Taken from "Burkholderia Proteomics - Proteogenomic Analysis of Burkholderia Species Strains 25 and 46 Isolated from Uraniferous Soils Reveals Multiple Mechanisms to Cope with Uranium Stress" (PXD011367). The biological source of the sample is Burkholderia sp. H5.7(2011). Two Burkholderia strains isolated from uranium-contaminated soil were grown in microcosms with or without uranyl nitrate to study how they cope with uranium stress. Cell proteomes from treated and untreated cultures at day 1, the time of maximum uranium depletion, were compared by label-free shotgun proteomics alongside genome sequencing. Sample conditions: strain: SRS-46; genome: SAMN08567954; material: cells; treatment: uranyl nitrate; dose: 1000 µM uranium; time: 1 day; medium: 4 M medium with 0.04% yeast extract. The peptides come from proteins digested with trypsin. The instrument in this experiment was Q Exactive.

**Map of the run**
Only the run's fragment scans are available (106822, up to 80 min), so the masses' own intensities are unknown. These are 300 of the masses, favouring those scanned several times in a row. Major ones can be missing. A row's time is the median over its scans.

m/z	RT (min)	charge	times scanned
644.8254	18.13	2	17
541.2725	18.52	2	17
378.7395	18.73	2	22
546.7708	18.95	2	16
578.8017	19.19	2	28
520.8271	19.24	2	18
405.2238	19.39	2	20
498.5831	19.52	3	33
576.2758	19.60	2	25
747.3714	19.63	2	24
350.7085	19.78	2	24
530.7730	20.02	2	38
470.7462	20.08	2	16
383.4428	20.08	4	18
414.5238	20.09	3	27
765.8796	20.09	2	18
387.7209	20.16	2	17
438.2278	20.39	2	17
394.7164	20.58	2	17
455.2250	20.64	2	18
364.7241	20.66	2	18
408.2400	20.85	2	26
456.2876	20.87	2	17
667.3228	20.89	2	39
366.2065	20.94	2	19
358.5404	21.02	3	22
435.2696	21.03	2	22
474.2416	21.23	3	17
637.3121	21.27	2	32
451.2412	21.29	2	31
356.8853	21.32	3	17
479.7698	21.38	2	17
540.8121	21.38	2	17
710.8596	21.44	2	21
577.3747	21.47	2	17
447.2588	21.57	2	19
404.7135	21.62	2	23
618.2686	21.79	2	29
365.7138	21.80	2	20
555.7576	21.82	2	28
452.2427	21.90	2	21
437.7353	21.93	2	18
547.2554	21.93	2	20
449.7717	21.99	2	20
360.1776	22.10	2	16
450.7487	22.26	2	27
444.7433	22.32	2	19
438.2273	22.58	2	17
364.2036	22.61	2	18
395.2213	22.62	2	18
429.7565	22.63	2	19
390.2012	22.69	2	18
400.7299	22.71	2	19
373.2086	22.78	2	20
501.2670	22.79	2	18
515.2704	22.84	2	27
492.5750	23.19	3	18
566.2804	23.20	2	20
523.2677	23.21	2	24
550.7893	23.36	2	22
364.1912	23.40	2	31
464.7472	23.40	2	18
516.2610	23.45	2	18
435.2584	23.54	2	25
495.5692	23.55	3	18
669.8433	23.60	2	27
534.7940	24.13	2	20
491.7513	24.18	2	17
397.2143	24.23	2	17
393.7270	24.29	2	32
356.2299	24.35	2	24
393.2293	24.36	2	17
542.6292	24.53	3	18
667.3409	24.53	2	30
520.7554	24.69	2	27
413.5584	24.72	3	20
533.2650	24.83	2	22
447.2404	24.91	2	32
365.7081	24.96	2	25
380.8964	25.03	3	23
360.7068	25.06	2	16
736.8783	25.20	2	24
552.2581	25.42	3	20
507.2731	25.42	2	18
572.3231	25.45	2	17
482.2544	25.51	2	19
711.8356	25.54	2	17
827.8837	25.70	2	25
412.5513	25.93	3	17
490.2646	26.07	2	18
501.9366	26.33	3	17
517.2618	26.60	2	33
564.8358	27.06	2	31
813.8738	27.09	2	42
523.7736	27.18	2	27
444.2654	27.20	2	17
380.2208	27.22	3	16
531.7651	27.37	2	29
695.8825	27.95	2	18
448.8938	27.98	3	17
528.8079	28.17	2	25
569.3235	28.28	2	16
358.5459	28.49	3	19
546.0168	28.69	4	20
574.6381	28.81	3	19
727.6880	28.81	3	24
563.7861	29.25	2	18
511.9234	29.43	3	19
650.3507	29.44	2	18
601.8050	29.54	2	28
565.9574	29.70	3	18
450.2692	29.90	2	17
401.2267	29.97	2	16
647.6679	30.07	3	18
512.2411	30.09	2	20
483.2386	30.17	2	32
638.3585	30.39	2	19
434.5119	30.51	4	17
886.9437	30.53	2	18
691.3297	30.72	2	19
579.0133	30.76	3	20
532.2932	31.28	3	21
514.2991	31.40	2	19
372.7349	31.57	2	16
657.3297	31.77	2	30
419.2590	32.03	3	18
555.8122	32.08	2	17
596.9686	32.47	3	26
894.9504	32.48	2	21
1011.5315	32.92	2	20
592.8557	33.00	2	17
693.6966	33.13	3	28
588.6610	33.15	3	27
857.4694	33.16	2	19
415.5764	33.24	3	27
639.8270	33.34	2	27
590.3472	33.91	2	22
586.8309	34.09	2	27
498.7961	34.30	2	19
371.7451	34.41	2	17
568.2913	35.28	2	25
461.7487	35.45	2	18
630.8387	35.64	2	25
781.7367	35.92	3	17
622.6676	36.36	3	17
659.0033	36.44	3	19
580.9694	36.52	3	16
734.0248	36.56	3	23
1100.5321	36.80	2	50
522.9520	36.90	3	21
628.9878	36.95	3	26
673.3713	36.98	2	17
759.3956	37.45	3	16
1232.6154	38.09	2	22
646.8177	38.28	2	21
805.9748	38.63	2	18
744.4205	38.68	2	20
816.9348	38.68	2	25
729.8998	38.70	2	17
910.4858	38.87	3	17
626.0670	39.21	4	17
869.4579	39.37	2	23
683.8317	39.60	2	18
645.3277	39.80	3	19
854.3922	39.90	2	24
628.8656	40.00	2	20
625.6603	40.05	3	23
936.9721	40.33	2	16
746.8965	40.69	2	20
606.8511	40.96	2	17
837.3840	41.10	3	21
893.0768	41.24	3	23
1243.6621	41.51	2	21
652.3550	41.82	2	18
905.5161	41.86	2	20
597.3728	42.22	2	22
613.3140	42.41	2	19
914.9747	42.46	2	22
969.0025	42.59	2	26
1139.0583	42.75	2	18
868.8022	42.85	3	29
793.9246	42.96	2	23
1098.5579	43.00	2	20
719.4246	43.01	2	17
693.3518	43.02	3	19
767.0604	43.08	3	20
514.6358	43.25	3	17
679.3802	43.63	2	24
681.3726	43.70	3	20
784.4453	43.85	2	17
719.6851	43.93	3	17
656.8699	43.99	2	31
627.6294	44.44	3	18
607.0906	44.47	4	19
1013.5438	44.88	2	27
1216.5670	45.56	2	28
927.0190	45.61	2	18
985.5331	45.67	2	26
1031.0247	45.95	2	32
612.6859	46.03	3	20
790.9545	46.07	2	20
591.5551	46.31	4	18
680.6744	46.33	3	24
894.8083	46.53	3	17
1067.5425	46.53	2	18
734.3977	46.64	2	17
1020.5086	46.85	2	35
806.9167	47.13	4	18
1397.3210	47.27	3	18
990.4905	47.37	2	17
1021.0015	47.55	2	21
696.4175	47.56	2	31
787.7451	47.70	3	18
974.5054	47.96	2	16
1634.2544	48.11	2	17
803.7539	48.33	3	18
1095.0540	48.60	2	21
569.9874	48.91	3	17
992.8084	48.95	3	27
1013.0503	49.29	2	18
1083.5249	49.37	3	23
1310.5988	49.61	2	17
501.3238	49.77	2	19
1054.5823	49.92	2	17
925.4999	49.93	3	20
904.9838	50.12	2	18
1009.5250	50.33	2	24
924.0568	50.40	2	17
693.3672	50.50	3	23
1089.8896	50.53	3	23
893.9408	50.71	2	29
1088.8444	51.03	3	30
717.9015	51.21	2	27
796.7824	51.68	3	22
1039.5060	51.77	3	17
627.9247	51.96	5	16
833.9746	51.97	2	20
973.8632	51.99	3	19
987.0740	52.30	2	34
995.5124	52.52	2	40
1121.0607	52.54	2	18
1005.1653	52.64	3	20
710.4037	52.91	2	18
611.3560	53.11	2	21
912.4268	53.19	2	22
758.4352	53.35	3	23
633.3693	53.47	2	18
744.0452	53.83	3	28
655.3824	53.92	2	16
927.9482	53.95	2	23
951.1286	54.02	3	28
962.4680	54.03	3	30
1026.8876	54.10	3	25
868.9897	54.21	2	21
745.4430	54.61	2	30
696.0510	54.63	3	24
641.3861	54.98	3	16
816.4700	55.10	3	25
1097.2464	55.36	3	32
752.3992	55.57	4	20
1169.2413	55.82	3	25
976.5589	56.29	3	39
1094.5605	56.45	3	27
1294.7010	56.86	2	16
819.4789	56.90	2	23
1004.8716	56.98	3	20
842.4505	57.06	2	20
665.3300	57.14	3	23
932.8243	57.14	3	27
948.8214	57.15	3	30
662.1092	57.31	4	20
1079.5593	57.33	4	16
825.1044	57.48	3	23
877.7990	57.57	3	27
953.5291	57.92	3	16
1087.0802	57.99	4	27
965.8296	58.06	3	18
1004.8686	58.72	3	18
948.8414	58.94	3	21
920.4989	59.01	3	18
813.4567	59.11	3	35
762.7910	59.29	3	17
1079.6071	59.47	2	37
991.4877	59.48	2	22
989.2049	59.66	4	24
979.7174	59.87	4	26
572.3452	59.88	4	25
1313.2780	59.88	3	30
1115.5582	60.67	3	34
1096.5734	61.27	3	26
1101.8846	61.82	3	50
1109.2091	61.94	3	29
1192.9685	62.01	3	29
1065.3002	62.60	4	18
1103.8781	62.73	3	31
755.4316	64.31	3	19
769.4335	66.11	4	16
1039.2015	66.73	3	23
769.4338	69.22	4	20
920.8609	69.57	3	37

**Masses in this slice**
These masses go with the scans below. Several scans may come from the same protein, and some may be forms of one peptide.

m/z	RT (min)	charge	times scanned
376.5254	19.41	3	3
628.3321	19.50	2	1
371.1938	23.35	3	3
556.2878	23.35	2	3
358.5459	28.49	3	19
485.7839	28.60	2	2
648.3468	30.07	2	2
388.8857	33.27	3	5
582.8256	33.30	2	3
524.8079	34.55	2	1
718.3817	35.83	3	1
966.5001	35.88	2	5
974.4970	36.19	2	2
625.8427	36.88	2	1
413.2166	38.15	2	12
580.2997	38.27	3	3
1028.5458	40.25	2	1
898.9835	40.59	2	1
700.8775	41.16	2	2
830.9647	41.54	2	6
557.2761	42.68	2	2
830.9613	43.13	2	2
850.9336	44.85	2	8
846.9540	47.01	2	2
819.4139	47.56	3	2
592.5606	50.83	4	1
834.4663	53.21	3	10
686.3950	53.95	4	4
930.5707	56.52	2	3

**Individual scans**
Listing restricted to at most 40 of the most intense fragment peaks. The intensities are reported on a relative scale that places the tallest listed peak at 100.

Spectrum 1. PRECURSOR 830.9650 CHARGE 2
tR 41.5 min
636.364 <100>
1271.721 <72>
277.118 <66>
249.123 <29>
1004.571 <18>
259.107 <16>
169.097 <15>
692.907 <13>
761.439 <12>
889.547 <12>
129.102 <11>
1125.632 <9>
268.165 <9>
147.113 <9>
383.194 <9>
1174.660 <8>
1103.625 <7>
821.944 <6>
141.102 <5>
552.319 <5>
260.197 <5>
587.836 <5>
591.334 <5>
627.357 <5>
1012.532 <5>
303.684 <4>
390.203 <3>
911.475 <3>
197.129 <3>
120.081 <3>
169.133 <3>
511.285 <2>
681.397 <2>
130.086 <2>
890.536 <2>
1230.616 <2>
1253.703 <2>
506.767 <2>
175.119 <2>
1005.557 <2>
Fragment annotation: 636.364 (y12++) | 1271.721 (y12) | 277.118 (b2) | 249.123 (a2) | 1004.571 (y9) | 259.107 (b2-H2O) | 169.097 (int(PA)) | 692.907 (y13++) | 761.439 (y7) | 129.102 (y1-H2O) | 268.165 (int(PAV)) | 147.113 (y1) | 383.194 (int(PAVD)) | 1174.660 (y11) | 1103.625 (y10) | 141.102 (int(PA-CO)) | 552.319 (y10++) | 260.197 (y2) | 587.836 (y11++) | 591.334 (y5) | 627.357 (y12-H2O++) | 390.203 (b3) | 120.081 (Imm-F) | 511.285 (int(PAVDK)) | 130.086 (y1-NH3) | 1253.703 (y12-H2O)
Assignment: EFIPAVDKGITETLK
ID confidence: very strong, 99%
Other contenders: none found

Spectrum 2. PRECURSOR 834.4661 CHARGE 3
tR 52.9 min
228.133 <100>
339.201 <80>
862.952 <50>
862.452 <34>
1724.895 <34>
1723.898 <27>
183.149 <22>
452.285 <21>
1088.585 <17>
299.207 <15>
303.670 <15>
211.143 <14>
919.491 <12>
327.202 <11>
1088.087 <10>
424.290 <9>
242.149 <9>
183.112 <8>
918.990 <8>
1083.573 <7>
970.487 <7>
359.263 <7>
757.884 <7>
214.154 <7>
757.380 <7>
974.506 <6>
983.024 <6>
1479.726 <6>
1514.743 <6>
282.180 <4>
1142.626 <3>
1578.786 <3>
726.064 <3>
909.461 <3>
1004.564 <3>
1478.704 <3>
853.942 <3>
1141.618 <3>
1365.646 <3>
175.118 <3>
Fragment annotation: 228.133 (b3) | 339.201 (int(PIQ)) | 862.952 (y16++ M+1) | 862.452 (y16++) | 1724.895 (y16 M+1) | 1723.898 (y16) | 452.285 (int(PIQI)) | 1088.585 (y20++ M+1) | 299.207 (a4) | 919.491 (y17++ M+1) | 327.202 (b4) | 1088.087 (y20++) | 242.149 (int(IGA)) | 918.990 (y17++) | 359.263 (y3) | 757.884 (y14++ M+1) | 757.380 (y14++) | 974.506 (y18-NH3++) | 983.024 (y18++) | 1142.626 (y10 M+1) | 1004.564 (y9) | 853.942 (y16-NH3++) | 1141.618 (y10)
Assignment: GVAVPIQIPIGAEDHFQGVVDLVK
ID confidence: strong, 90%
Other contenders: none found

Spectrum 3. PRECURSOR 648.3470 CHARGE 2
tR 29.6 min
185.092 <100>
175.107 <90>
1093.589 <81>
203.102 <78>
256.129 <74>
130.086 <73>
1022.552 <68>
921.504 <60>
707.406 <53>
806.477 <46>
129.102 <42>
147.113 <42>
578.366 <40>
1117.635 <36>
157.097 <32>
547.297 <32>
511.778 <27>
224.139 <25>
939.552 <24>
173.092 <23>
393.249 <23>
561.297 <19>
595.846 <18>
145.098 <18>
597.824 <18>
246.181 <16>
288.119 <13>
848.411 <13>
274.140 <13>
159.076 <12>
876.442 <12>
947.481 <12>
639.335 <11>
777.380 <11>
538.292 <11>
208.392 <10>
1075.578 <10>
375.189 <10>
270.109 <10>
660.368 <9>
Fragment annotation: 185.092 (b2-H2O) | 175.107 (a2) | 1093.589 (y10) | 203.102 (b2) | 256.129 (b3-H2O) | 130.086 (y1-NH3) | 1022.552 (y9) | 707.406 (y6) | 129.102 (y1-H2O) | 147.113 (y1) | 578.366 (y5) | 547.297 (y10++) | 511.778 (y9++) | 173.092 (int(TA)) | 393.249 (y3) | 145.098 (int(TA-CO)) | 597.824 (y11++) | 246.181 (y2) | 274.140 (b3) | 159.076 (int(AS)) | 639.335 (precursor-H2O++) | 538.292 (y10-H2O++) | 1075.578 (y10-H2O)
Assignment: TTASDIEGKFVK
ID confidence: very strong, 99%
Other contenders: none found

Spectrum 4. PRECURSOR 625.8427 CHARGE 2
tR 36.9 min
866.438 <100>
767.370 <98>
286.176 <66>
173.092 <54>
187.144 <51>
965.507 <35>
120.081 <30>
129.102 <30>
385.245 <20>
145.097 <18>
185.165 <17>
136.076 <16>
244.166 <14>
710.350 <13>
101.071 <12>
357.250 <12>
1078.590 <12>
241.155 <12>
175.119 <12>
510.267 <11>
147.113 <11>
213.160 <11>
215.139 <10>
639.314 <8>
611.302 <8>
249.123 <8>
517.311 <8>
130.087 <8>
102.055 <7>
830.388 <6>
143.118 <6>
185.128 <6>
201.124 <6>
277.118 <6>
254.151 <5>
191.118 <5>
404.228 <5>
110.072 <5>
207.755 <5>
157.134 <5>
Fragment annotation: 866.438 (y8) | 767.370 (y7) | 286.176 (b3) | 173.092 (b2) | 965.507 (y9) | 120.081 (Imm-F) | 385.245 (b4) | 145.097 (a2) | 185.165 (int(LV-CO)) | 710.350 (y6) | 357.250 (a4) | 1078.590 (y10) | 175.119 (y1) | 510.267 (y4) | 213.160 (int(LV)) | 639.314 (y5) | 249.123 (int(TF)) | 102.055 (Imm-E) | 185.128 (int(AL)) | 157.134 (int(AL-CO))
Assignment: TALVVGAETFSR
ID confidence: very strong, 99%
Other contenders: none found

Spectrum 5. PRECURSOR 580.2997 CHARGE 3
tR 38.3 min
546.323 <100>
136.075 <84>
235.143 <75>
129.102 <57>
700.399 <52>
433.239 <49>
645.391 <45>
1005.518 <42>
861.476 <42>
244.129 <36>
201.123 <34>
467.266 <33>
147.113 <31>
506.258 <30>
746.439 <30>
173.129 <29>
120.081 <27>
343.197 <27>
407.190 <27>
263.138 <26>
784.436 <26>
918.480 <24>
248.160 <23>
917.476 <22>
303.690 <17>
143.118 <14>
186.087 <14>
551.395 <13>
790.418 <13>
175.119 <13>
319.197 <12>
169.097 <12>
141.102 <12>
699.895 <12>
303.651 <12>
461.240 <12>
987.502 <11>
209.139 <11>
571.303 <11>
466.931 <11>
Fragment annotation: 546.323 (y5) | 136.075 (Imm-Y) | 235.143 (a2) | 129.102 (y1-H2O) | 433.239 (y4) | 645.391 (y6) | 1005.518 (y10) | 244.129 (int(SGV)) | 201.123 (int(TV)) | 147.113 (y1) | 506.258 (b5) | 746.439 (y7) | 173.129 (int(TV-CO)) | 343.197 (int(SGVV)) | 407.190 (b4) | 263.138 (b2) | 918.480 (y9) | 248.160 (y2) | 186.087 (int(NA)) | 319.197 (y3) | 987.502 (y10-H2O)
Assignment: VYSGVVESGDTVLNATK
ID confidence: very strong, 99%
Other contenders: none found

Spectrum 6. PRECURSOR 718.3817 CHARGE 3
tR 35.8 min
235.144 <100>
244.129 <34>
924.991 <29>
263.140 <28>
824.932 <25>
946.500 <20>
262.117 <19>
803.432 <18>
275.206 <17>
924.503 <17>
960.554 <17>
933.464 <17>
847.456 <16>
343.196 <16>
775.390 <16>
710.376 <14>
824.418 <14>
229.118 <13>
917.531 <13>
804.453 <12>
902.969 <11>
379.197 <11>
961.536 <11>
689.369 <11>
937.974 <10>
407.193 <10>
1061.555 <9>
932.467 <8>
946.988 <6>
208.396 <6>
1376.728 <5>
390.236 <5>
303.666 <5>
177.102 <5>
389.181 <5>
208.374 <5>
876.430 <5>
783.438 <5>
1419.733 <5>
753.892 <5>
Fragment annotation: 235.144 (a2) | 244.129 (int(SGV)) | 263.140 (b2) | 275.206 (y2) | 960.554 (y8) | 847.456 (y7) | 343.196 (int(SGVV)) | 710.376 (y13++) | 824.418 (y15++) | 379.197 (a4) | 407.193 (b4) | 390.236 (y3) | 389.181 (b4-H2O) | 1419.733 (y13)
Assignment: VYSGVVESGDTVLNATK[+43.0058]DKK
ID confidence: very weak, 35%
Other contenders: none found

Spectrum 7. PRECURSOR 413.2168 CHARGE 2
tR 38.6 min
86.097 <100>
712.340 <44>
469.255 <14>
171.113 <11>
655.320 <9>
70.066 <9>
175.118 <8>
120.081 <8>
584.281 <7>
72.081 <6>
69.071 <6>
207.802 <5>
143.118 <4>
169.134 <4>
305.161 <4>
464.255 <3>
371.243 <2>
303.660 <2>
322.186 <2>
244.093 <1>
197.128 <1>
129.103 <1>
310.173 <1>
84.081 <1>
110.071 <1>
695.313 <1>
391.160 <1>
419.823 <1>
Fragment annotation: 86.097 (Imm-L/I) | 712.340 (y6) | 469.255 (y3) | 171.113 (b2) | 655.320 (y5) | 175.118 (y1) | 120.081 (Imm-F) | 584.281 (y4) | 143.118 (a2) | 305.161 (y2-NH3) | 322.186 (y2) | 244.093 (int(GAD)) | 695.313 (y6-NH3) | 391.160 (int(GADF))
Assignment: IGADFFR
ID confidence: very strong, 99%
Other contenders: none found

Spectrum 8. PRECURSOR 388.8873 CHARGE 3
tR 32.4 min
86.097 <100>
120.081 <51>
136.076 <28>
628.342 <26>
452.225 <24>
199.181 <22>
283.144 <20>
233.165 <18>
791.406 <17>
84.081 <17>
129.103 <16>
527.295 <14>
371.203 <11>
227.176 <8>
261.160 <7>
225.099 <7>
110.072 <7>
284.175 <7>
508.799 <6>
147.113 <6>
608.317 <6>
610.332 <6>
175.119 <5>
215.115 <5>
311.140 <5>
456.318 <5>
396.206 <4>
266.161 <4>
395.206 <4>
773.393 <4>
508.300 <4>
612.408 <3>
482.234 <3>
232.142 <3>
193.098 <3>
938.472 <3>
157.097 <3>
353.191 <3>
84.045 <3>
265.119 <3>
Fragment annotation: 86.097 (Imm-L/I) | 120.081 (Imm-F) | 136.076 (Imm-Y) | 628.342 (y6) | 199.181 (a2) | 283.144 (int(FY-CO)) | 233.165 (int(LF-CO)) | 791.406 (y7) | 84.081 (Imm-K-NH3) | 129.103 (y1-H2O) | 527.295 (y5) | 371.203 (y3) | 227.176 (b2) | 261.160 (int(LF)) | 225.099 (int(SH)) | 110.072 (Imm-H) | 284.175 (y2) | 147.113 (y1) | 610.332 (y6-H2O) | 311.140 (int(FY)) | 396.206 (y7++) | 266.161 (y2-H2O) | 773.393 (y7-H2O) | 938.472 (y8) | 157.097 (int(GV)) | 353.191 (y3-H2O) | 265.119 (int(YT))
Assignment: ILFYTGVSHK
ID confidence: very strong, 99%
Other contenders: none found

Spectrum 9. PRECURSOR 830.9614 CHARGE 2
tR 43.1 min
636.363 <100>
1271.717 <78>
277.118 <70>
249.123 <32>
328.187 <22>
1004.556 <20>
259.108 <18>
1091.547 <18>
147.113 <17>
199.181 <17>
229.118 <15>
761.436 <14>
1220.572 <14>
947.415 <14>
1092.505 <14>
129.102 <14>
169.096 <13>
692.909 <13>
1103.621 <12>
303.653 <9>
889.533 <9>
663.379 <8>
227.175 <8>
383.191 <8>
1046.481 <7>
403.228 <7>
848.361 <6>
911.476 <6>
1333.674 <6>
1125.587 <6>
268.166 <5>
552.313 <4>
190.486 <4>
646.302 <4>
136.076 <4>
The same precursor as scan 1, but 2 min later. Recurring here: that scan's y1, y7, y9, y10, y10++, y12, y12++ and y13++.
Fragment annotation: 636.363 (y12++) | 1271.717 (y12) | 277.118 (b2) | 249.123 (a2) | 1004.556 (y9) | 259.108 (b2-H2O) | 147.113 (y1) | 761.436 (y7) | 129.102 (y1-H2O) | 169.096 (int(PA)) | 692.909 (y13++) | 1103.621 (y10) | 889.533 (y8) | 383.191 (int(PAVD)) | 268.166 (int(PAV)) | 552.313 (y10++)
Assignment: EFIPAVDKGITETLK
ID confidence: very strong, 99%
Other contenders: none found

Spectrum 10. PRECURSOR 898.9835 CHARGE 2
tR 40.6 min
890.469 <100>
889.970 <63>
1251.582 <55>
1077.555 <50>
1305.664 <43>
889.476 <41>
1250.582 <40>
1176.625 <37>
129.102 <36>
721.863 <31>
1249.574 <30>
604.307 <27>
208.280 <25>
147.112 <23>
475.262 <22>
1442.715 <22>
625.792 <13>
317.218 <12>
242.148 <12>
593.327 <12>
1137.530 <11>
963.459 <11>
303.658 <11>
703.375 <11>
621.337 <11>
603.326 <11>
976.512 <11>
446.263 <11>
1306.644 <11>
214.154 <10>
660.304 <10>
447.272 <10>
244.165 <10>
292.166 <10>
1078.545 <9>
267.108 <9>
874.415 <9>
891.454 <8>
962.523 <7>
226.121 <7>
Fragment annotation: 890.469 (precursor-NH3++) | 889.970 (precursor-H2O++) | 1077.555 (y10) | 1305.664 (y12) | 889.476 (y8) | 1176.625 (y11) | 129.102 (y1-H2O) | 721.863 (y13++) | 604.307 (b5-NH3) | 147.112 (y1) | 475.262 (b4-NH3) | 1442.715 (y13) | 317.218 (y3) | 242.148 (b2) | 593.327 (y5) | 703.375 (b6-NH3) | 621.337 (b5) | 603.326 (b5-H2O) | 976.512 (y9) | 446.263 (y4) | 214.154 (a2) | 267.108 (int(HE)) | 891.454 (b8-NH3)
Assignment: QLLHEVTSPQAFEGLK
ID confidence: very strong, 99%
Other contenders: none found

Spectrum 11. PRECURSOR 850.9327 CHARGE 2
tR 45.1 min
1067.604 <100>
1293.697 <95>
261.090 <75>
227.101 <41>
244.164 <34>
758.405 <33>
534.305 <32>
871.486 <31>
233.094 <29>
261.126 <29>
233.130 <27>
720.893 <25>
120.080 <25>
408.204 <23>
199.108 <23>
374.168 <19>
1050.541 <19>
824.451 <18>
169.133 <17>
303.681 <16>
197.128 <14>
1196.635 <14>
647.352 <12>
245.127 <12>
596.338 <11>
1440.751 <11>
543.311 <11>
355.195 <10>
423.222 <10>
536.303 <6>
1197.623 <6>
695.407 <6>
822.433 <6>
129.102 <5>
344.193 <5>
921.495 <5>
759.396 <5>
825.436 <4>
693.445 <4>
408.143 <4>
Fragment annotation: 1067.604 (y10) | 1293.697 (y12) | 261.090 (b2) | 227.101 (int(PE)) | 244.164 (y2) | 758.405 (y7) | 534.305 (y10++) | 871.486 (y8) | 233.094 (a2) | 720.893 (y13++) | 120.080 (Imm-F) | 199.108 (int(PE-CO)) | 374.168 (int(EFP)) | 169.133 (int(PV-CO)) | 197.128 (int(PV)) | 1196.635 (y11) | 647.352 (y12++) | 245.127 (int(FP)) | 596.338 (int(PVISQA)) | 1440.751 (y13) | 543.311 (y5) | 355.195 (y3-H2O) | 423.222 (int(PEPV)) | 536.303 (int(PEPVI)) | 129.102 (y1-H2O)
Assignment: MEFPEPVISQAVEPK
ID confidence: very strong, 99%
Other contenders: none found

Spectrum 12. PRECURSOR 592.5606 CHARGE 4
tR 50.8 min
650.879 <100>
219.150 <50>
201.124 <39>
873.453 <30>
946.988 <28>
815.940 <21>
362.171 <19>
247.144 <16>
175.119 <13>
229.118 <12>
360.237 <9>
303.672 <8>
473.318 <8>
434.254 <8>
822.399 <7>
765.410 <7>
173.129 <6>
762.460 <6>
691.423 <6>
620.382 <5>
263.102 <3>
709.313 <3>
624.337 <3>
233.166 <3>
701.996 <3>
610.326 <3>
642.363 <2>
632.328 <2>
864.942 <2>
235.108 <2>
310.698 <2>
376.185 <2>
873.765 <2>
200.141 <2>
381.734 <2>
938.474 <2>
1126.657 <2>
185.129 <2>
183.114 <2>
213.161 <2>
Fragment annotation: 650.879 (y12++) | 219.150 (a2) | 201.124 (int(DL-CO)) | 873.453 (y16++) | 946.988 (y17++) | 815.940 (y15++) | 362.171 (b3) | 247.144 (b2) | 175.119 (y1) | 229.118 (int(DL)) | 360.237 (y3) | 473.318 (y4) | 434.254 (y12+++) | 765.410 (y14++) | 762.460 (y7) | 691.423 (y6) | 620.382 (y5) | 263.102 (int(FD)) | 642.363 (y12-NH3++) | 864.942 (y16-NH3++) | 235.108 (int(FD-CO)) | 310.698 (y5++) | 376.185 (int(DLF)) | 381.734 (y7++) | 938.474 (y17-NH3++)
Assignment: FVDLFDTNDPREGVAAFLGKR
ID confidence: very strong, 99%
Other contenders: none found

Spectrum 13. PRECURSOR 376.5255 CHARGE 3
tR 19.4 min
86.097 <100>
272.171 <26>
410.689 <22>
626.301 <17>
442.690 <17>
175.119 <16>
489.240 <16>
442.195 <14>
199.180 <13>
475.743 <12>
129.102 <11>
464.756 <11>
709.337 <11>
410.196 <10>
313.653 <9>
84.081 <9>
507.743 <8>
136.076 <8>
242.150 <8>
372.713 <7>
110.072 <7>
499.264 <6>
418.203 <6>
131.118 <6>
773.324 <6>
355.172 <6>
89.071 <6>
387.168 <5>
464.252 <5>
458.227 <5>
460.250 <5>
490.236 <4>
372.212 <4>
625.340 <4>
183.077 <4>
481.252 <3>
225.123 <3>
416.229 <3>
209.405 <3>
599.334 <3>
Fragment annotation: 86.097 (Imm-L/I) | 626.301 (y5) | 442.690 (y7-NH3++) | 175.119 (y1) | 489.240 (y4) | 442.195 (y7-H2O++) | 199.180 (a2) | 475.743 (y8-CH4SO++) | 709.337 (y6-CH4SO) | 313.653 (y5++) | 507.743 (y8++) | 242.150 (int(LQ)) | 110.072 (Imm-H) | 418.203 (y3) | 773.324 (y6) | 355.172 (y6-CH4SO++) | 387.168 (y6++)
Assignment: ILQM[+15.9949]HANER
ID confidence: very strong, 98%
Other contenders: none found

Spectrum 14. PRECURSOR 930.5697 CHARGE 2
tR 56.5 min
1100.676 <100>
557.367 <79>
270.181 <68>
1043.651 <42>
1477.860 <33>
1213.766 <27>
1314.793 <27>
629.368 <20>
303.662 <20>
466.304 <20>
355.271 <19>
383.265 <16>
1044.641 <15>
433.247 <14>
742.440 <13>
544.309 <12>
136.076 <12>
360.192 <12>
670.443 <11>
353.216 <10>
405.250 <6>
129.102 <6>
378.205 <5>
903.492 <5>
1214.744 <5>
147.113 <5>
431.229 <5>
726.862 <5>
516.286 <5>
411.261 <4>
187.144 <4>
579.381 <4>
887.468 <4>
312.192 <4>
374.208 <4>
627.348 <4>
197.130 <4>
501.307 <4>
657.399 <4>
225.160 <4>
Fragment annotation: 1100.676 (y10) | 557.367 (y5) | 270.181 (b3) | 1043.651 (y9) | 1477.860 (y13) | 1213.766 (y11) | 1314.793 (y12) | 629.368 (b6-H2O) | 355.271 (a4) | 383.265 (b4) | 433.247 (int(GVIY)) | 742.440 (b7-H2O) | 136.076 (Imm-Y) | 360.192 (int(IYT-H2O)) | 670.443 (y6) | 129.102 (y1-H2O) | 378.205 (int(IYT)) | 147.113 (y1) | 431.229 (int(IGPY)) | 411.261 (int(PTLV)) | 312.192 (int(LPT)) | 374.208 (int(PYL))
Assignment: LGVIYTIGPYLLPTLVK
ID confidence: very strong, 99%
Other contenders: none found

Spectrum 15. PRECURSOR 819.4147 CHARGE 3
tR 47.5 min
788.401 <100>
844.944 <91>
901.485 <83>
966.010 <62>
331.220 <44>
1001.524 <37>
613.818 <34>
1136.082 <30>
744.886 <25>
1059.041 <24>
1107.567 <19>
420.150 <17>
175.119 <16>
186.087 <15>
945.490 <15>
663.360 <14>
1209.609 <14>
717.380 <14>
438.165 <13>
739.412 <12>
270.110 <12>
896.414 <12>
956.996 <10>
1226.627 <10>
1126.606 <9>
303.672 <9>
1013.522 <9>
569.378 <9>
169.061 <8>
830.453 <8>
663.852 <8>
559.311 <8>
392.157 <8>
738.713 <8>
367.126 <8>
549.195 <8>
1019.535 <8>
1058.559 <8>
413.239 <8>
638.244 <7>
Fragment annotation: 788.401 (y13++) | 844.944 (y14++) | 901.485 (y15++) | 966.010 (y16++) | 331.220 (y2) | 1001.524 (y17++) | 613.818 (y10++) | 1136.082 (y20++) | 744.886 (y12++) | 1059.041 (y18++) | 1107.567 (y19++) | 175.119 (y1) | 186.087 (b2) | 663.360 (y11++) | 1209.609 (y10-NH3) | 438.165 (b5-NH3) | 270.110 (int(GPD)) | 956.996 (y16-H2O++) | 1226.627 (y10) | 169.061 (b2-NH3) | 738.713 (y19+++) | 638.244 (b7-NH3)
Assignment: ANGPDAELLSYVPFNEPVPDRR
ID confidence: very strong, 99%
Other contenders: none found

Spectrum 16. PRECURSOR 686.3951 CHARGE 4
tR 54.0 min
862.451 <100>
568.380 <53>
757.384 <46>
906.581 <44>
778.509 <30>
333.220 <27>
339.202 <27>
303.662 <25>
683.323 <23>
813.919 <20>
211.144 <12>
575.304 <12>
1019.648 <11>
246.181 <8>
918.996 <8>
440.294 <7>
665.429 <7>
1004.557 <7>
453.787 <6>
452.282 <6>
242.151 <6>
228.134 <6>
Relative to scan 2, the neutral mass is about 241.17 Da heavier. Shared peaks include that scan's y14++, y16++ and y17++. Shifted by that mass: that scan's b4 to 568.380 (b6 here).
Fragment annotation: 862.451 (y16++) | 568.380 (b6) | 757.384 (y14++) | 906.581 (b9) | 778.509 (b8) | 333.220 (b7++) | 339.202 (int(PIQ)) | 813.919 (y15++) | 211.144 (int(PI)) | 575.304 (y16+++) | 1019.648 (b10) | 246.181 (y2) | 918.996 (y17++) | 665.429 (b7) | 453.787 (b9++) | 452.282 (b5-NH3) | 242.151 (int(IQ)) | 228.134 (int(GVA))
Assignment: LKGVAVPIQIPIGAEDHFQGVVDLVK
ID confidence: strong, 90%
Other contenders: none found

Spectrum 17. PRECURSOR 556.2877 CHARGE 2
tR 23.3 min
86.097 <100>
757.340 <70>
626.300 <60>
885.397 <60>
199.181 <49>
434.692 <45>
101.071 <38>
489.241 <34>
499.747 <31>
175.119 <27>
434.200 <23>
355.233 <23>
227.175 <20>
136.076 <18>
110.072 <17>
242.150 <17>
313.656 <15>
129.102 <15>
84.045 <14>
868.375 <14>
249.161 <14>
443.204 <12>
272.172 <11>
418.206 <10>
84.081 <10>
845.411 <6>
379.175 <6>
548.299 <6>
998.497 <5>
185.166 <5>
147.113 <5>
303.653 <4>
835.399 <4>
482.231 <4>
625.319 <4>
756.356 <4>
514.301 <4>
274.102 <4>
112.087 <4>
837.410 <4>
Relative to scan 13, this peptide measures about 15.99 Da lighter. Recurring here: scan 13's y1, y3, y4, y5 and y5++. Shifted by that mass, divided by the ion's charge: that scan's y6 to 757.340, y6++ to 379.175, y8++ to 499.747.
Fragment annotation: 86.097 (Imm-L/I) | 757.340 (y6) | 626.300 (y5) | 885.397 (y7) | 199.181 (a2) | 434.692 (y7-NH3++) | 101.071 (Imm-Q) | 489.241 (y4) | 499.747 (y8++) | 175.119 (y1) | 434.200 (y7-H2O++) | 355.233 (b3) | 227.175 (b2) | 110.072 (Imm-H) | 242.150 (int(LQ)) | 313.656 (y5++) | 84.045 (Imm-E-H2O) | 868.375 (y7-NH3) | 443.204 (y7++) | 418.206 (y3) | 379.175 (y6++) | 303.653 (b5-NH3++) | 112.087 (Imm-R-NH3)
Assignment: ILQMHANER
ID confidence: very strong, 99%
Other contenders: none found

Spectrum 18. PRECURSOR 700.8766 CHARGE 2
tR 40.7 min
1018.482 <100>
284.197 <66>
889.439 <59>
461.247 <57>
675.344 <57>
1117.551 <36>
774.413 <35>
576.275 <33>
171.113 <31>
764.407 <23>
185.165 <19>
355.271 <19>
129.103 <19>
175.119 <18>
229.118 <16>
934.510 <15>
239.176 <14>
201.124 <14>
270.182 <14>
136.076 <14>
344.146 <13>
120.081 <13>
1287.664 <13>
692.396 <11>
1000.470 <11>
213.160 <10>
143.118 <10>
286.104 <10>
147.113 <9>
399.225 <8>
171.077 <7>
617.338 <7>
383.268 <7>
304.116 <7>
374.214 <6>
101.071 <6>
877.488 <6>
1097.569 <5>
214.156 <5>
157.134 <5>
Fragment annotation: 1018.482 (y10) | 284.197 (b3) | 889.439 (y9) | 461.247 (y5) | 675.344 (y7) | 1117.551 (y11) | 774.413 (y8) | 576.275 (y6) | 171.113 (b2) | 185.165 (int(LV-CO)) | 355.271 (a4) | 175.119 (y1) | 229.118 (int(VE)) | 201.124 (int(VE-CO)) | 270.182 (int(GLV)) | 344.146 (int(VED)) | 1287.664 (y13) | 1000.470 (y10-H2O) | 213.160 (int(LV)) | 143.118 (a2) | 399.225 (int(GLVE)) | 383.268 (b4) | 374.214 (y4)
Assignment: IGLVEDVVDSGAAR
ID confidence: very strong, 99%
Other contenders: none found

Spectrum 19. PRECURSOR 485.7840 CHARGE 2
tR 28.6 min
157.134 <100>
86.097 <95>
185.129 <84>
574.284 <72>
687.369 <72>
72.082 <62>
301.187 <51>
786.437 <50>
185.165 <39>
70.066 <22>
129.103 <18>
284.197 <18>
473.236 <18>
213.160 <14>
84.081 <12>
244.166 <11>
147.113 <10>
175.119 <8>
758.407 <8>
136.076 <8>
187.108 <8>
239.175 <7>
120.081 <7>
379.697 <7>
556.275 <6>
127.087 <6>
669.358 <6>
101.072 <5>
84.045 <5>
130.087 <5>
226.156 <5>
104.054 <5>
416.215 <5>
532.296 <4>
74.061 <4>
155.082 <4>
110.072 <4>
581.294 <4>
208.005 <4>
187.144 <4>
Fragment annotation: 157.134 (a2) | 86.097 (Imm-L/I) | 185.129 (b2) | 574.284 (y6) | 687.369 (y7) | 72.082 (Imm-V) | 301.187 (y3) | 786.437 (y8) | 185.165 (int(LV-CO)) | 70.066 (Imm-P) | 129.103 (y1-H2O) | 284.197 (b3) | 473.236 (y5) | 213.160 (int(LV)) | 84.081 (Imm-K-NH3) | 244.166 (y2) | 147.113 (y1) | 556.275 (y6-H2O) | 127.087 (int(GP-CO)) | 669.358 (y7-H2O) | 130.087 (y1-NH3) | 226.156 (y2-H2O) | 416.215 (y4) | 74.061 (Imm-T) | 155.082 (int(GP))
Assignment: ALVITGDGPK
ID confidence: very strong, 99%
Other contenders: none found

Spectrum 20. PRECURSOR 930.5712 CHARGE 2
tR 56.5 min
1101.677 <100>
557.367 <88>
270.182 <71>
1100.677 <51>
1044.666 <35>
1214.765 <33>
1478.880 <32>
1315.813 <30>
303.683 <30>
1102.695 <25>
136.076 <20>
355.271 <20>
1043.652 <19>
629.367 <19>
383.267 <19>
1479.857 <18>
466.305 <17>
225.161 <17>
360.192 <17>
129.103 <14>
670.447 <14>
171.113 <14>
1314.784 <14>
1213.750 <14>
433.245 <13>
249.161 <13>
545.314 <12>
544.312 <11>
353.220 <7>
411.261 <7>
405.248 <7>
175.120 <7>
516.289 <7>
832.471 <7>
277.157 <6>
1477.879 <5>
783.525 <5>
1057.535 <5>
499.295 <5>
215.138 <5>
Same precursor as scan 14 and at about the same time. Shared peaks include scan 14's b4, y5, y6, y9, y10, y11, y12 and y13.
Fragment annotation: 557.367 (y5) | 270.182 (b3) | 1100.677 (y10) | 136.076 (Imm-Y) | 355.271 (a4) | 1043.652 (y9) | 629.367 (b6-H2O) | 383.267 (b4) | 129.103 (y1-H2O) | 670.447 (y6) | 171.113 (b2) | 1314.784 (y12) | 1213.750 (y11) | 433.245 (int(GVIY)) | 249.161 (int(IY-CO)) | 411.261 (int(PTLV)) | 277.157 (int(IY)) | 1477.879 (y13) | 783.525 (y7) | 215.138 (int(TI))
Assignment: LGVIYTIGPYLLPTLVK
ID confidence: very strong, 99%
Other contenders: none found

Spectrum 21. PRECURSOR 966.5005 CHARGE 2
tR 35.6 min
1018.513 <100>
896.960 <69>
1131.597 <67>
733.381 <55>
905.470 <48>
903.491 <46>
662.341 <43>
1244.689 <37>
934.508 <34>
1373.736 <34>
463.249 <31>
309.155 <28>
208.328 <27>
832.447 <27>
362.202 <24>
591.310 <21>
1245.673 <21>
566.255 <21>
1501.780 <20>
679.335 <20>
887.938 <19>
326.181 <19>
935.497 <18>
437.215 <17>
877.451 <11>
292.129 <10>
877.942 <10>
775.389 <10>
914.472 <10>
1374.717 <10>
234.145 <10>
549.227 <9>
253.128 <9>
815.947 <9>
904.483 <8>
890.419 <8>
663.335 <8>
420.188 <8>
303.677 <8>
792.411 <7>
Fragment annotation: 1018.513 (y7) | 1131.597 (y8) | 1244.689 (y9) | 832.447 (y6) | 914.472 (b8)
Assignment: LMEQEGLIWTHRYQK
ID confidence: strong, 85%
Other contenders: none found

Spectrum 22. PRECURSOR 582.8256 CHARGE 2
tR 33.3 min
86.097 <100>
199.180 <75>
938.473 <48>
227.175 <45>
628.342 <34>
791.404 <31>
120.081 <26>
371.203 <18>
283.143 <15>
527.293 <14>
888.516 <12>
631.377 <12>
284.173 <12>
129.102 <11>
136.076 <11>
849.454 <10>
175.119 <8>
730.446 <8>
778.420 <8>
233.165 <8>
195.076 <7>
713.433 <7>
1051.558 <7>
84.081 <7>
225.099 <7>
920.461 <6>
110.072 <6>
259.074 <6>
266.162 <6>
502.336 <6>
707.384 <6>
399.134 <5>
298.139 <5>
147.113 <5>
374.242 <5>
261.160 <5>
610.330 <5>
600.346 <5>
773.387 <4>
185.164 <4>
Same neutral mass as scan 8, at another charge. Recurring here: scan 8's b2, y1, y2, y3, y5, y6, y7 and y8.
Fragment annotation: 86.097 (Imm-L/I) | 199.180 (a2) | 938.473 (y8) | 227.175 (b2) | 628.342 (y6) | 791.404 (y7) | 120.081 (Imm-F) | 371.203 (y3) | 527.293 (y5) | 284.173 (y2) | 129.102 (y1-H2O) | 136.076 (Imm-Y) | 233.165 (int(LF-CO)) | 1051.558 (y9) | 84.081 (Imm-K-NH3) | 225.099 (int(SH)) | 920.461 (y8-H2O) | 110.072 (Imm-H) | 266.162 (y2-H2O) | 147.113 (y1) | 374.242 (b3) | 261.160 (int(LF)) | 610.330 (y6-H2O) | 773.387 (y7-H2O)
Assignment: ILFYTGVSHK
ID confidence: very strong, 99%
Other contenders: none found

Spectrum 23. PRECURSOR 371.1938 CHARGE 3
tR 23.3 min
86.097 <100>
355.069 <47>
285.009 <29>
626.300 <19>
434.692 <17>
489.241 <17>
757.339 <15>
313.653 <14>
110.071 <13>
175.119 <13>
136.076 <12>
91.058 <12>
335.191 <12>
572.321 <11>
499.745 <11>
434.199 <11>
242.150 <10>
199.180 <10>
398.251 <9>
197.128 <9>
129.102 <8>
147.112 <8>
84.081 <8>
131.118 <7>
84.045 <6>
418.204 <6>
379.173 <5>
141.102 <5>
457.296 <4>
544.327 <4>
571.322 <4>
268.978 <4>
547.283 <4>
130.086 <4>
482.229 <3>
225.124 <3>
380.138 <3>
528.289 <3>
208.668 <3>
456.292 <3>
The same neutral mass as scan 17, at another charge and at about the same time. Recurring here: that scan's y1, y3, y4, y5, y5++, y6, y6++ and y8++.
Fragment annotation: 86.097 (Imm-L/I) | 626.300 (y5) | 434.692 (y7-NH3++) | 489.241 (y4) | 757.339 (y6) | 313.653 (y5++) | 110.071 (Imm-H) | 175.119 (y1) | 499.745 (y8++) | 434.199 (y7-H2O++) | 242.150 (int(LQ)) | 199.180 (a2) | 84.045 (Imm-E-H2O) | 418.204 (y3) | 379.173 (y6++)
Assignment: ILQMHANER
ID confidence: very strong, 98%
Other contenders: none found

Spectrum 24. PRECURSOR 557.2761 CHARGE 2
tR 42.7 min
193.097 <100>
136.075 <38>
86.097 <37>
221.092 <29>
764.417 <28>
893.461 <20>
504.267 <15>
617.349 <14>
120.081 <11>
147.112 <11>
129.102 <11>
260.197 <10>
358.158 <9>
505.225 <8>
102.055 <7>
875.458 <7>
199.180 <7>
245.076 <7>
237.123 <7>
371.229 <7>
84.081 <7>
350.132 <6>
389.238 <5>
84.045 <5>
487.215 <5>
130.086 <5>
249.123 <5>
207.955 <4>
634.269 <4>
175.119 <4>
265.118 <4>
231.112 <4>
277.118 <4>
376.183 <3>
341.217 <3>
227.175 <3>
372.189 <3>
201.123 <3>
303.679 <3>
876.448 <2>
Fragment annotation: 193.097 (a2) | 136.075 (Imm-Y) | 86.097 (Imm-L/I) | 221.092 (b2) | 764.417 (y6) | 893.461 (y7) | 504.267 (y4) | 617.349 (y5) | 120.081 (Imm-F) | 147.112 (y1) | 129.102 (y1-H2O) | 260.197 (y2) | 358.158 (int(LDE)) | 505.225 (int(EFLD)) | 102.055 (Imm-E) | 875.458 (y7-H2O) | 245.076 (int(DE)) | 371.229 (y3-H2O) | 84.081 (Imm-K-NH3) | 350.132 (b3) | 389.238 (y3) | 84.045 (Imm-E-H2O) | 130.086 (y1-NH3) | 249.123 (int(EF-CO)) | 277.118 (int(EF)) | 376.183 (int(FLD))
Assignment: GYEFLDEIK
ID confidence: very strong, 99%
Other contenders: none found

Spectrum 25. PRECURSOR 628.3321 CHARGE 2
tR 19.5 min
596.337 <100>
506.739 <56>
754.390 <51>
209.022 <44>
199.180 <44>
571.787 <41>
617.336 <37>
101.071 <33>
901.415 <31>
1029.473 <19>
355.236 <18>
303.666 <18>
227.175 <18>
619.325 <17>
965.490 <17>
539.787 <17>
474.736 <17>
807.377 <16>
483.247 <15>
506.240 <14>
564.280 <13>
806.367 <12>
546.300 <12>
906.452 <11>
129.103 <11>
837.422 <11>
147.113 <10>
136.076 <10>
Against scan 13, this peptide measures about 128.09 Da heavier. Moved by the same mass, divided by the ion's charge: that scan's y3 to 546.300 (y4 here), y4 to 617.336 (y5 here), y5 to 754.390 (y6 here), y6 to 901.415 (y7 here), y8++ to 571.787 (y9++ here).
Fragment annotation: 506.739 (y8-NH3++) | 754.390 (y6) | 199.180 (a2) | 571.787 (y9++) | 617.336 (y5) | 101.071 (Imm-Q) | 901.415 (y7) | 1029.473 (y8) | 355.236 (b3) | 227.175 (b2) | 619.325 (precursor-H2O++) | 965.490 (y8-CH4SO) | 539.787 (y9-CH4SO++) | 807.377 (b7-NH3) | 506.240 (y8-H2O++) | 546.300 (y4) | 129.103 (y1-H2O) | 147.113 (y1)
Assignment: ILQM[+15.9949]HANERK
ID confidence: very strong, 99%
Other contenders: none found

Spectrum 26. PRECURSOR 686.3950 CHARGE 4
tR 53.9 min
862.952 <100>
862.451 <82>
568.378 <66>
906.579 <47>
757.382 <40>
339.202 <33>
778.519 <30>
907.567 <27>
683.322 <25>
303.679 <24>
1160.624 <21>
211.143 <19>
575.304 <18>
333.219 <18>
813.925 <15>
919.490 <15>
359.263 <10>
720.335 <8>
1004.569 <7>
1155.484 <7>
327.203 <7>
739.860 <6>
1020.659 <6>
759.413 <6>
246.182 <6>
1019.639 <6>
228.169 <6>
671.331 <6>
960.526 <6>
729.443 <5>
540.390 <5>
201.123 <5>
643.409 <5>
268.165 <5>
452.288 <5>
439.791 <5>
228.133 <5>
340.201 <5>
Same precursor as scan 16 and at about the same time. The peaks in common include scan 16's b7++, b8, b9, y2, y14++, y15++, y16++ and y16+++.
Fragment annotation: 862.952 (y16++ M+1) | 862.451 (y16++) | 568.378 (b6) | 906.579 (b9) | 757.382 (y14++) | 339.202 (int(PIQ)) | 778.519 (b8) | 211.143 (int(PI)) | 575.304 (y16+++) | 333.219 (b7++) | 813.925 (y15++) | 359.263 (y3) | 1004.569 (y9) | 327.203 (int(GVAV)) | 246.182 (y2) | 228.169 (y2-H2O) | 729.443 (y7) | 268.165 (int(AVP)) | 452.288 (b5-NH3) | 228.133 (int(GVA))
Assignment: LKGVAVPIQIPIGAEDHFQGVVDLVK
ID confidence: strong, 90%
Other contenders: none found

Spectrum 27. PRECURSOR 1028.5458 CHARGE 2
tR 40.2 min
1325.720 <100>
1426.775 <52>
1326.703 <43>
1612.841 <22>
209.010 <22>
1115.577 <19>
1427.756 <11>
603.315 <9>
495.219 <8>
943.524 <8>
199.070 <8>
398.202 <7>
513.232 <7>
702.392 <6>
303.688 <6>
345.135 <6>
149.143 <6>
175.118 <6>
Fragment annotation: 1325.720 (y12) | 1426.775 (y13) | 1612.841 (y15) | 1115.577 (y10) | 603.315 (y5) | 943.524 (y8) | 513.232 (b6-H2O) | 702.392 (y6) | 345.135 (b4) | 175.118 (y1)
Assignment: GASEVSVTPIGDQIVTQAQR
ID confidence: strong, 90%
Other contenders: none found

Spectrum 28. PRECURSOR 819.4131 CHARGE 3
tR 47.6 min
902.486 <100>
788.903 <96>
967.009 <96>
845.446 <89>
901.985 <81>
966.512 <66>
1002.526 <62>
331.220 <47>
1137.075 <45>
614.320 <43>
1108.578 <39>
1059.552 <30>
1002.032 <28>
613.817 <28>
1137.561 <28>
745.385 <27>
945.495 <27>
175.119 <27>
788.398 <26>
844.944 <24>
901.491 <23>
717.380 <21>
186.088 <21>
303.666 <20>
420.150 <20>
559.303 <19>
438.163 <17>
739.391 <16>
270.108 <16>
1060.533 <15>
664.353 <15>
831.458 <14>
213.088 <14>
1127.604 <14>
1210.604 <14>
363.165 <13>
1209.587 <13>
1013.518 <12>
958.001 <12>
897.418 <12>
Same precursor as scan 15 and at about the same time. Recurring here: that scan's b2, y1, y2, y10++, y13++, y14++ and y15++.
Fragment annotation: 331.220 (y2) | 613.817 (y10++) | 175.119 (y1) | 788.398 (y13++) | 844.944 (y14++) | 901.491 (y15++) | 186.088 (b2) | 438.163 (b5-NH3)
Assignment: ANGPDAELLSYVPFNEPVPDRR
ID confidence: strong, 90%
Other contenders: none found

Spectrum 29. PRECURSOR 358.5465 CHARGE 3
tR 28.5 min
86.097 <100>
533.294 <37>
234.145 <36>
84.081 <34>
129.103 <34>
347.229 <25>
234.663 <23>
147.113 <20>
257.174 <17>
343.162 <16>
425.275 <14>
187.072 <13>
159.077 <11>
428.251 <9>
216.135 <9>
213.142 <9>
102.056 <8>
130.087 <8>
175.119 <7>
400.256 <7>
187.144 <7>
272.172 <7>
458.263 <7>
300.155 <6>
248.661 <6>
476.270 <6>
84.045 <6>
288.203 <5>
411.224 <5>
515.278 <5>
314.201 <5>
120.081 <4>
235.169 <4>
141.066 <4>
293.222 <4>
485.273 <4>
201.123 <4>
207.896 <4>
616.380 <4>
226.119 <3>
Fragment annotation: -
Assignment: unidentified

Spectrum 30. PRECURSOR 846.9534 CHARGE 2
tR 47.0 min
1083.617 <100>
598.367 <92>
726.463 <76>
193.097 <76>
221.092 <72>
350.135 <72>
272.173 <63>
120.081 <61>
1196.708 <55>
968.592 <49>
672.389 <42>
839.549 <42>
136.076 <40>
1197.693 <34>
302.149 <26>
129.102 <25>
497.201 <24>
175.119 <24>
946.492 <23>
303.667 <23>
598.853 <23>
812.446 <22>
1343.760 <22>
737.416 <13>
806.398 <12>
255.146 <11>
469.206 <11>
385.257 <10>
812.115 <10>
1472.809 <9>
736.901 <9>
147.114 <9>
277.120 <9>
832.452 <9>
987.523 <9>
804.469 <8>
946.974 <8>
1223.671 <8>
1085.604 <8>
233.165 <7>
Relative to scan 24, the neutral mass is about 579.35 Da heavier. Shared peaks include scan 24's b2 and b3. Shifted by that mass: that scan's y1 to 726.463 (y7 here), y2 to 839.549 (y8 here), y3 to 968.592 (y9 here), y4 to 1083.617 (y10 here), y5 to 1196.708 (y11 here).
Fragment annotation: 1083.617 (y10) | 598.367 (y6) | 726.463 (y7) | 193.097 (a2) | 221.092 (b2) | 350.135 (b3) | 272.173 (y2) | 120.081 (Imm-F) | 1196.708 (y11) | 968.592 (y9) | 672.389 (y12++) | 839.549 (y8) | 136.076 (Imm-Y) | 497.201 (b4) | 175.119 (y1) | 598.853 (y11++) | 1343.760 (y12) | 255.146 (y2-NH3) | 469.206 (a4) | 385.257 (y3) | 1472.809 (y13) | 736.901 (y13++) | 277.120 (int(EF))
Assignment: GYEFLDEIKGGVIPR
ID confidence: very strong, 99%
Other contenders: none found

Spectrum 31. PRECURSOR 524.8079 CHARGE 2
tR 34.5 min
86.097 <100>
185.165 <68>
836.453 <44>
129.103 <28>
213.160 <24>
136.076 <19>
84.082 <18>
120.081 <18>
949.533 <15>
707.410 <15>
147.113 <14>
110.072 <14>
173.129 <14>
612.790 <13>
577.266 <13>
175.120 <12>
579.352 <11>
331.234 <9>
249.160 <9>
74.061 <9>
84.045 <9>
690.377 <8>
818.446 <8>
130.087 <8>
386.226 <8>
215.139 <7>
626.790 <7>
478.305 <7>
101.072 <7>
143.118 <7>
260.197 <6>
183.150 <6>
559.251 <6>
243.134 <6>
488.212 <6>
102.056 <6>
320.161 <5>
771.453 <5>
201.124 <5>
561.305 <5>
Fragment annotation: 86.097 (Imm-L/I) | 185.165 (a2) | 836.453 (y7) | 129.103 (y1-H2O) | 213.160 (b2) | 84.082 (Imm-K-NH3) | 120.081 (Imm-F) | 949.533 (y8) | 707.410 (y6) | 147.113 (y1) | 579.352 (y5) | 331.234 (y3) | 74.061 (Imm-T) | 84.045 (Imm-E-H2O) | 690.377 (y6-NH3) | 818.446 (y7-H2O) | 130.087 (y1-NH3) | 215.139 (int(LE-CO)) | 478.305 (y4) | 101.072 (Imm-Q) | 260.197 (y2) | 243.134 (int(LE)) | 102.056 (Imm-E) | 320.161 (int(TFA))
Assignment: VLEQTFAIK
ID confidence: very strong, 99%
Other contenders: none found

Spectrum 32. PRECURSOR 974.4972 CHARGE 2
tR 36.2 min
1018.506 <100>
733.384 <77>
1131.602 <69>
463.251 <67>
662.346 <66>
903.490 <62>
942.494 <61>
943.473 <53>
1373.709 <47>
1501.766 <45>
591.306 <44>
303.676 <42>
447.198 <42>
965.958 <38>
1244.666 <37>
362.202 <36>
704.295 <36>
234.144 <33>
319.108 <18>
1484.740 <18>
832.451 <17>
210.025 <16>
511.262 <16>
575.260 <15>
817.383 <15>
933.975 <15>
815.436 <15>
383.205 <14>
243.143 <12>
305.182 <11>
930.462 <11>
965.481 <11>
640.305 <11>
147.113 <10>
Compared with scan 21, this peptide measures about 15.99 Da heavier. The peaks in common include scan 21's y6, y7, y8 and y9. Moved by the same mass: that scan's b8 to 930.462.
Fragment annotation: 1018.506 (y7) | 1131.602 (y8) | 942.494 (precursor-CH4SO++) | 1244.666 (y9) | 704.295 (b6) | 832.451 (y6) | 817.383 (b7) | 930.462 (b8) | 965.481 (precursor-H2O++) | 147.113 (y1)
Assignment: LM[+15.9949]EQEGLIWTHRYQK
ID confidence: strong, 90%
Other contenders: none found

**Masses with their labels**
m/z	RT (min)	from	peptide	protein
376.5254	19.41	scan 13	ILQM[+15.9949]HANER	fusA
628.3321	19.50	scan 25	ILQM[+15.9949]HANERK	fusA
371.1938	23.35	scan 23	ILQMHANER	fusA
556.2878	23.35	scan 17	ILQMHANER	fusA
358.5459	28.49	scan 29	unknown	-
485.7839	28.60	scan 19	ALVITGDGPK	Enoyl-CoA hydratase (A0A1R1J9L4)
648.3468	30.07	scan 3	TTASDIEGKFVK	fusA
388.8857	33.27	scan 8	ILFYTGVSHK	fusA
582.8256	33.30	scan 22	ILFYTGVSHK	fusA
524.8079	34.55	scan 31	VLEQTFAIK	LysR family transcriptional regulator (A0A0J5ZCR1)
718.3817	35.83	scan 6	VYSGVVESGDTVLNATK[+43.0058]DKK (only a guess)	fusA, if the peptide is right
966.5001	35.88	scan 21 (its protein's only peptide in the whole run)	LMEQEGLIWTHRYQK	Type VI secretion protein Vgr (A0AB73FZ60) (rests on one peptide)
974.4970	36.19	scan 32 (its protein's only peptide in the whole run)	LM[+15.9949]EQEGLIWTHRYQK	Type VI secretion protein Vgr (A0AB73FZ60) (rests on one peptide)
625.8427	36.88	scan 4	TALVVGAETFSR	fabH
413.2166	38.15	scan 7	IGADFFR	fusA
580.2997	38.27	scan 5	VYSGVVESGDTVLNATK	fusA
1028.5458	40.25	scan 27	GASEVSVTPIGDQIVTQAQR	LysR family transcriptional regulator (A0A0J5ZCR1)
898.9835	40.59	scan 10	QLLHEVTSPQAFEGLK	leuC
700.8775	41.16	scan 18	IGLVEDVVDSGAAR	a variant or close relative of Enoyl-CoA hydratase (A0A1R1J9L4)
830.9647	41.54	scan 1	EFIPAVDKGITETLK	fusA
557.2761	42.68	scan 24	GYEFLDEIK	fusA
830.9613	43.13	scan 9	EFIPAVDKGITETLK	fusA
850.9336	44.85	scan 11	MEFPEPVISQAVEPK	fusA
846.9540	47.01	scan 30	GYEFLDEIKGGVIPR	fusA
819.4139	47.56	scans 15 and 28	ANGPDAELLSYVPFNEPVPDRR	LysR family transcriptional regulator (A0A0J5ZCR1)
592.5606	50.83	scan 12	FVDLFDTNDPREGVAAFLGKR	Enoyl-CoA hydratase (A0A1R1J9L4)
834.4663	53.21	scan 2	GVAVPIQIPIGAEDHFQGVVDLVK	fusA
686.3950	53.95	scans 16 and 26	LKGVAVPIQIPIGAEDHFQGVVDLVK	fusA
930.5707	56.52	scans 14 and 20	LGVIYTIGPYLLPTLVK	LysR family transcriptional regulator (A0A0J5ZCR1)

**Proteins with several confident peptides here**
- Scans 1, 2, 3, 5, 7, 8, 9, 11, 13, 16, 17, 22, 23, 24, 25, 26 and 30: 12 peptides of Elongation factor G (fusA, A0AAQ0FG70, Burkholderia cepacia). These scans cover residues 30-39, 147-153, 162-187, 339-355, 364-373, 410-424, 497-508 and 530-559 of its 703 residues. Scan 6 may belong here too.
- Scans 12, 18 and 19: 3 peptides of Enoyl-CoA hydratase (BW685_19765, A0A1R1J9L4, Burkholderia ubonensis) or of its close relatives.
- Scans 14, 15, 20, 27, 28 and 31: 4 peptides of LysR family transcriptional regulator (VL15_31955, A0A0J5ZCR1, Burkholderia cepacia). These scans cover residues 51-79, 95-111 and 258-279 of its 319 residues.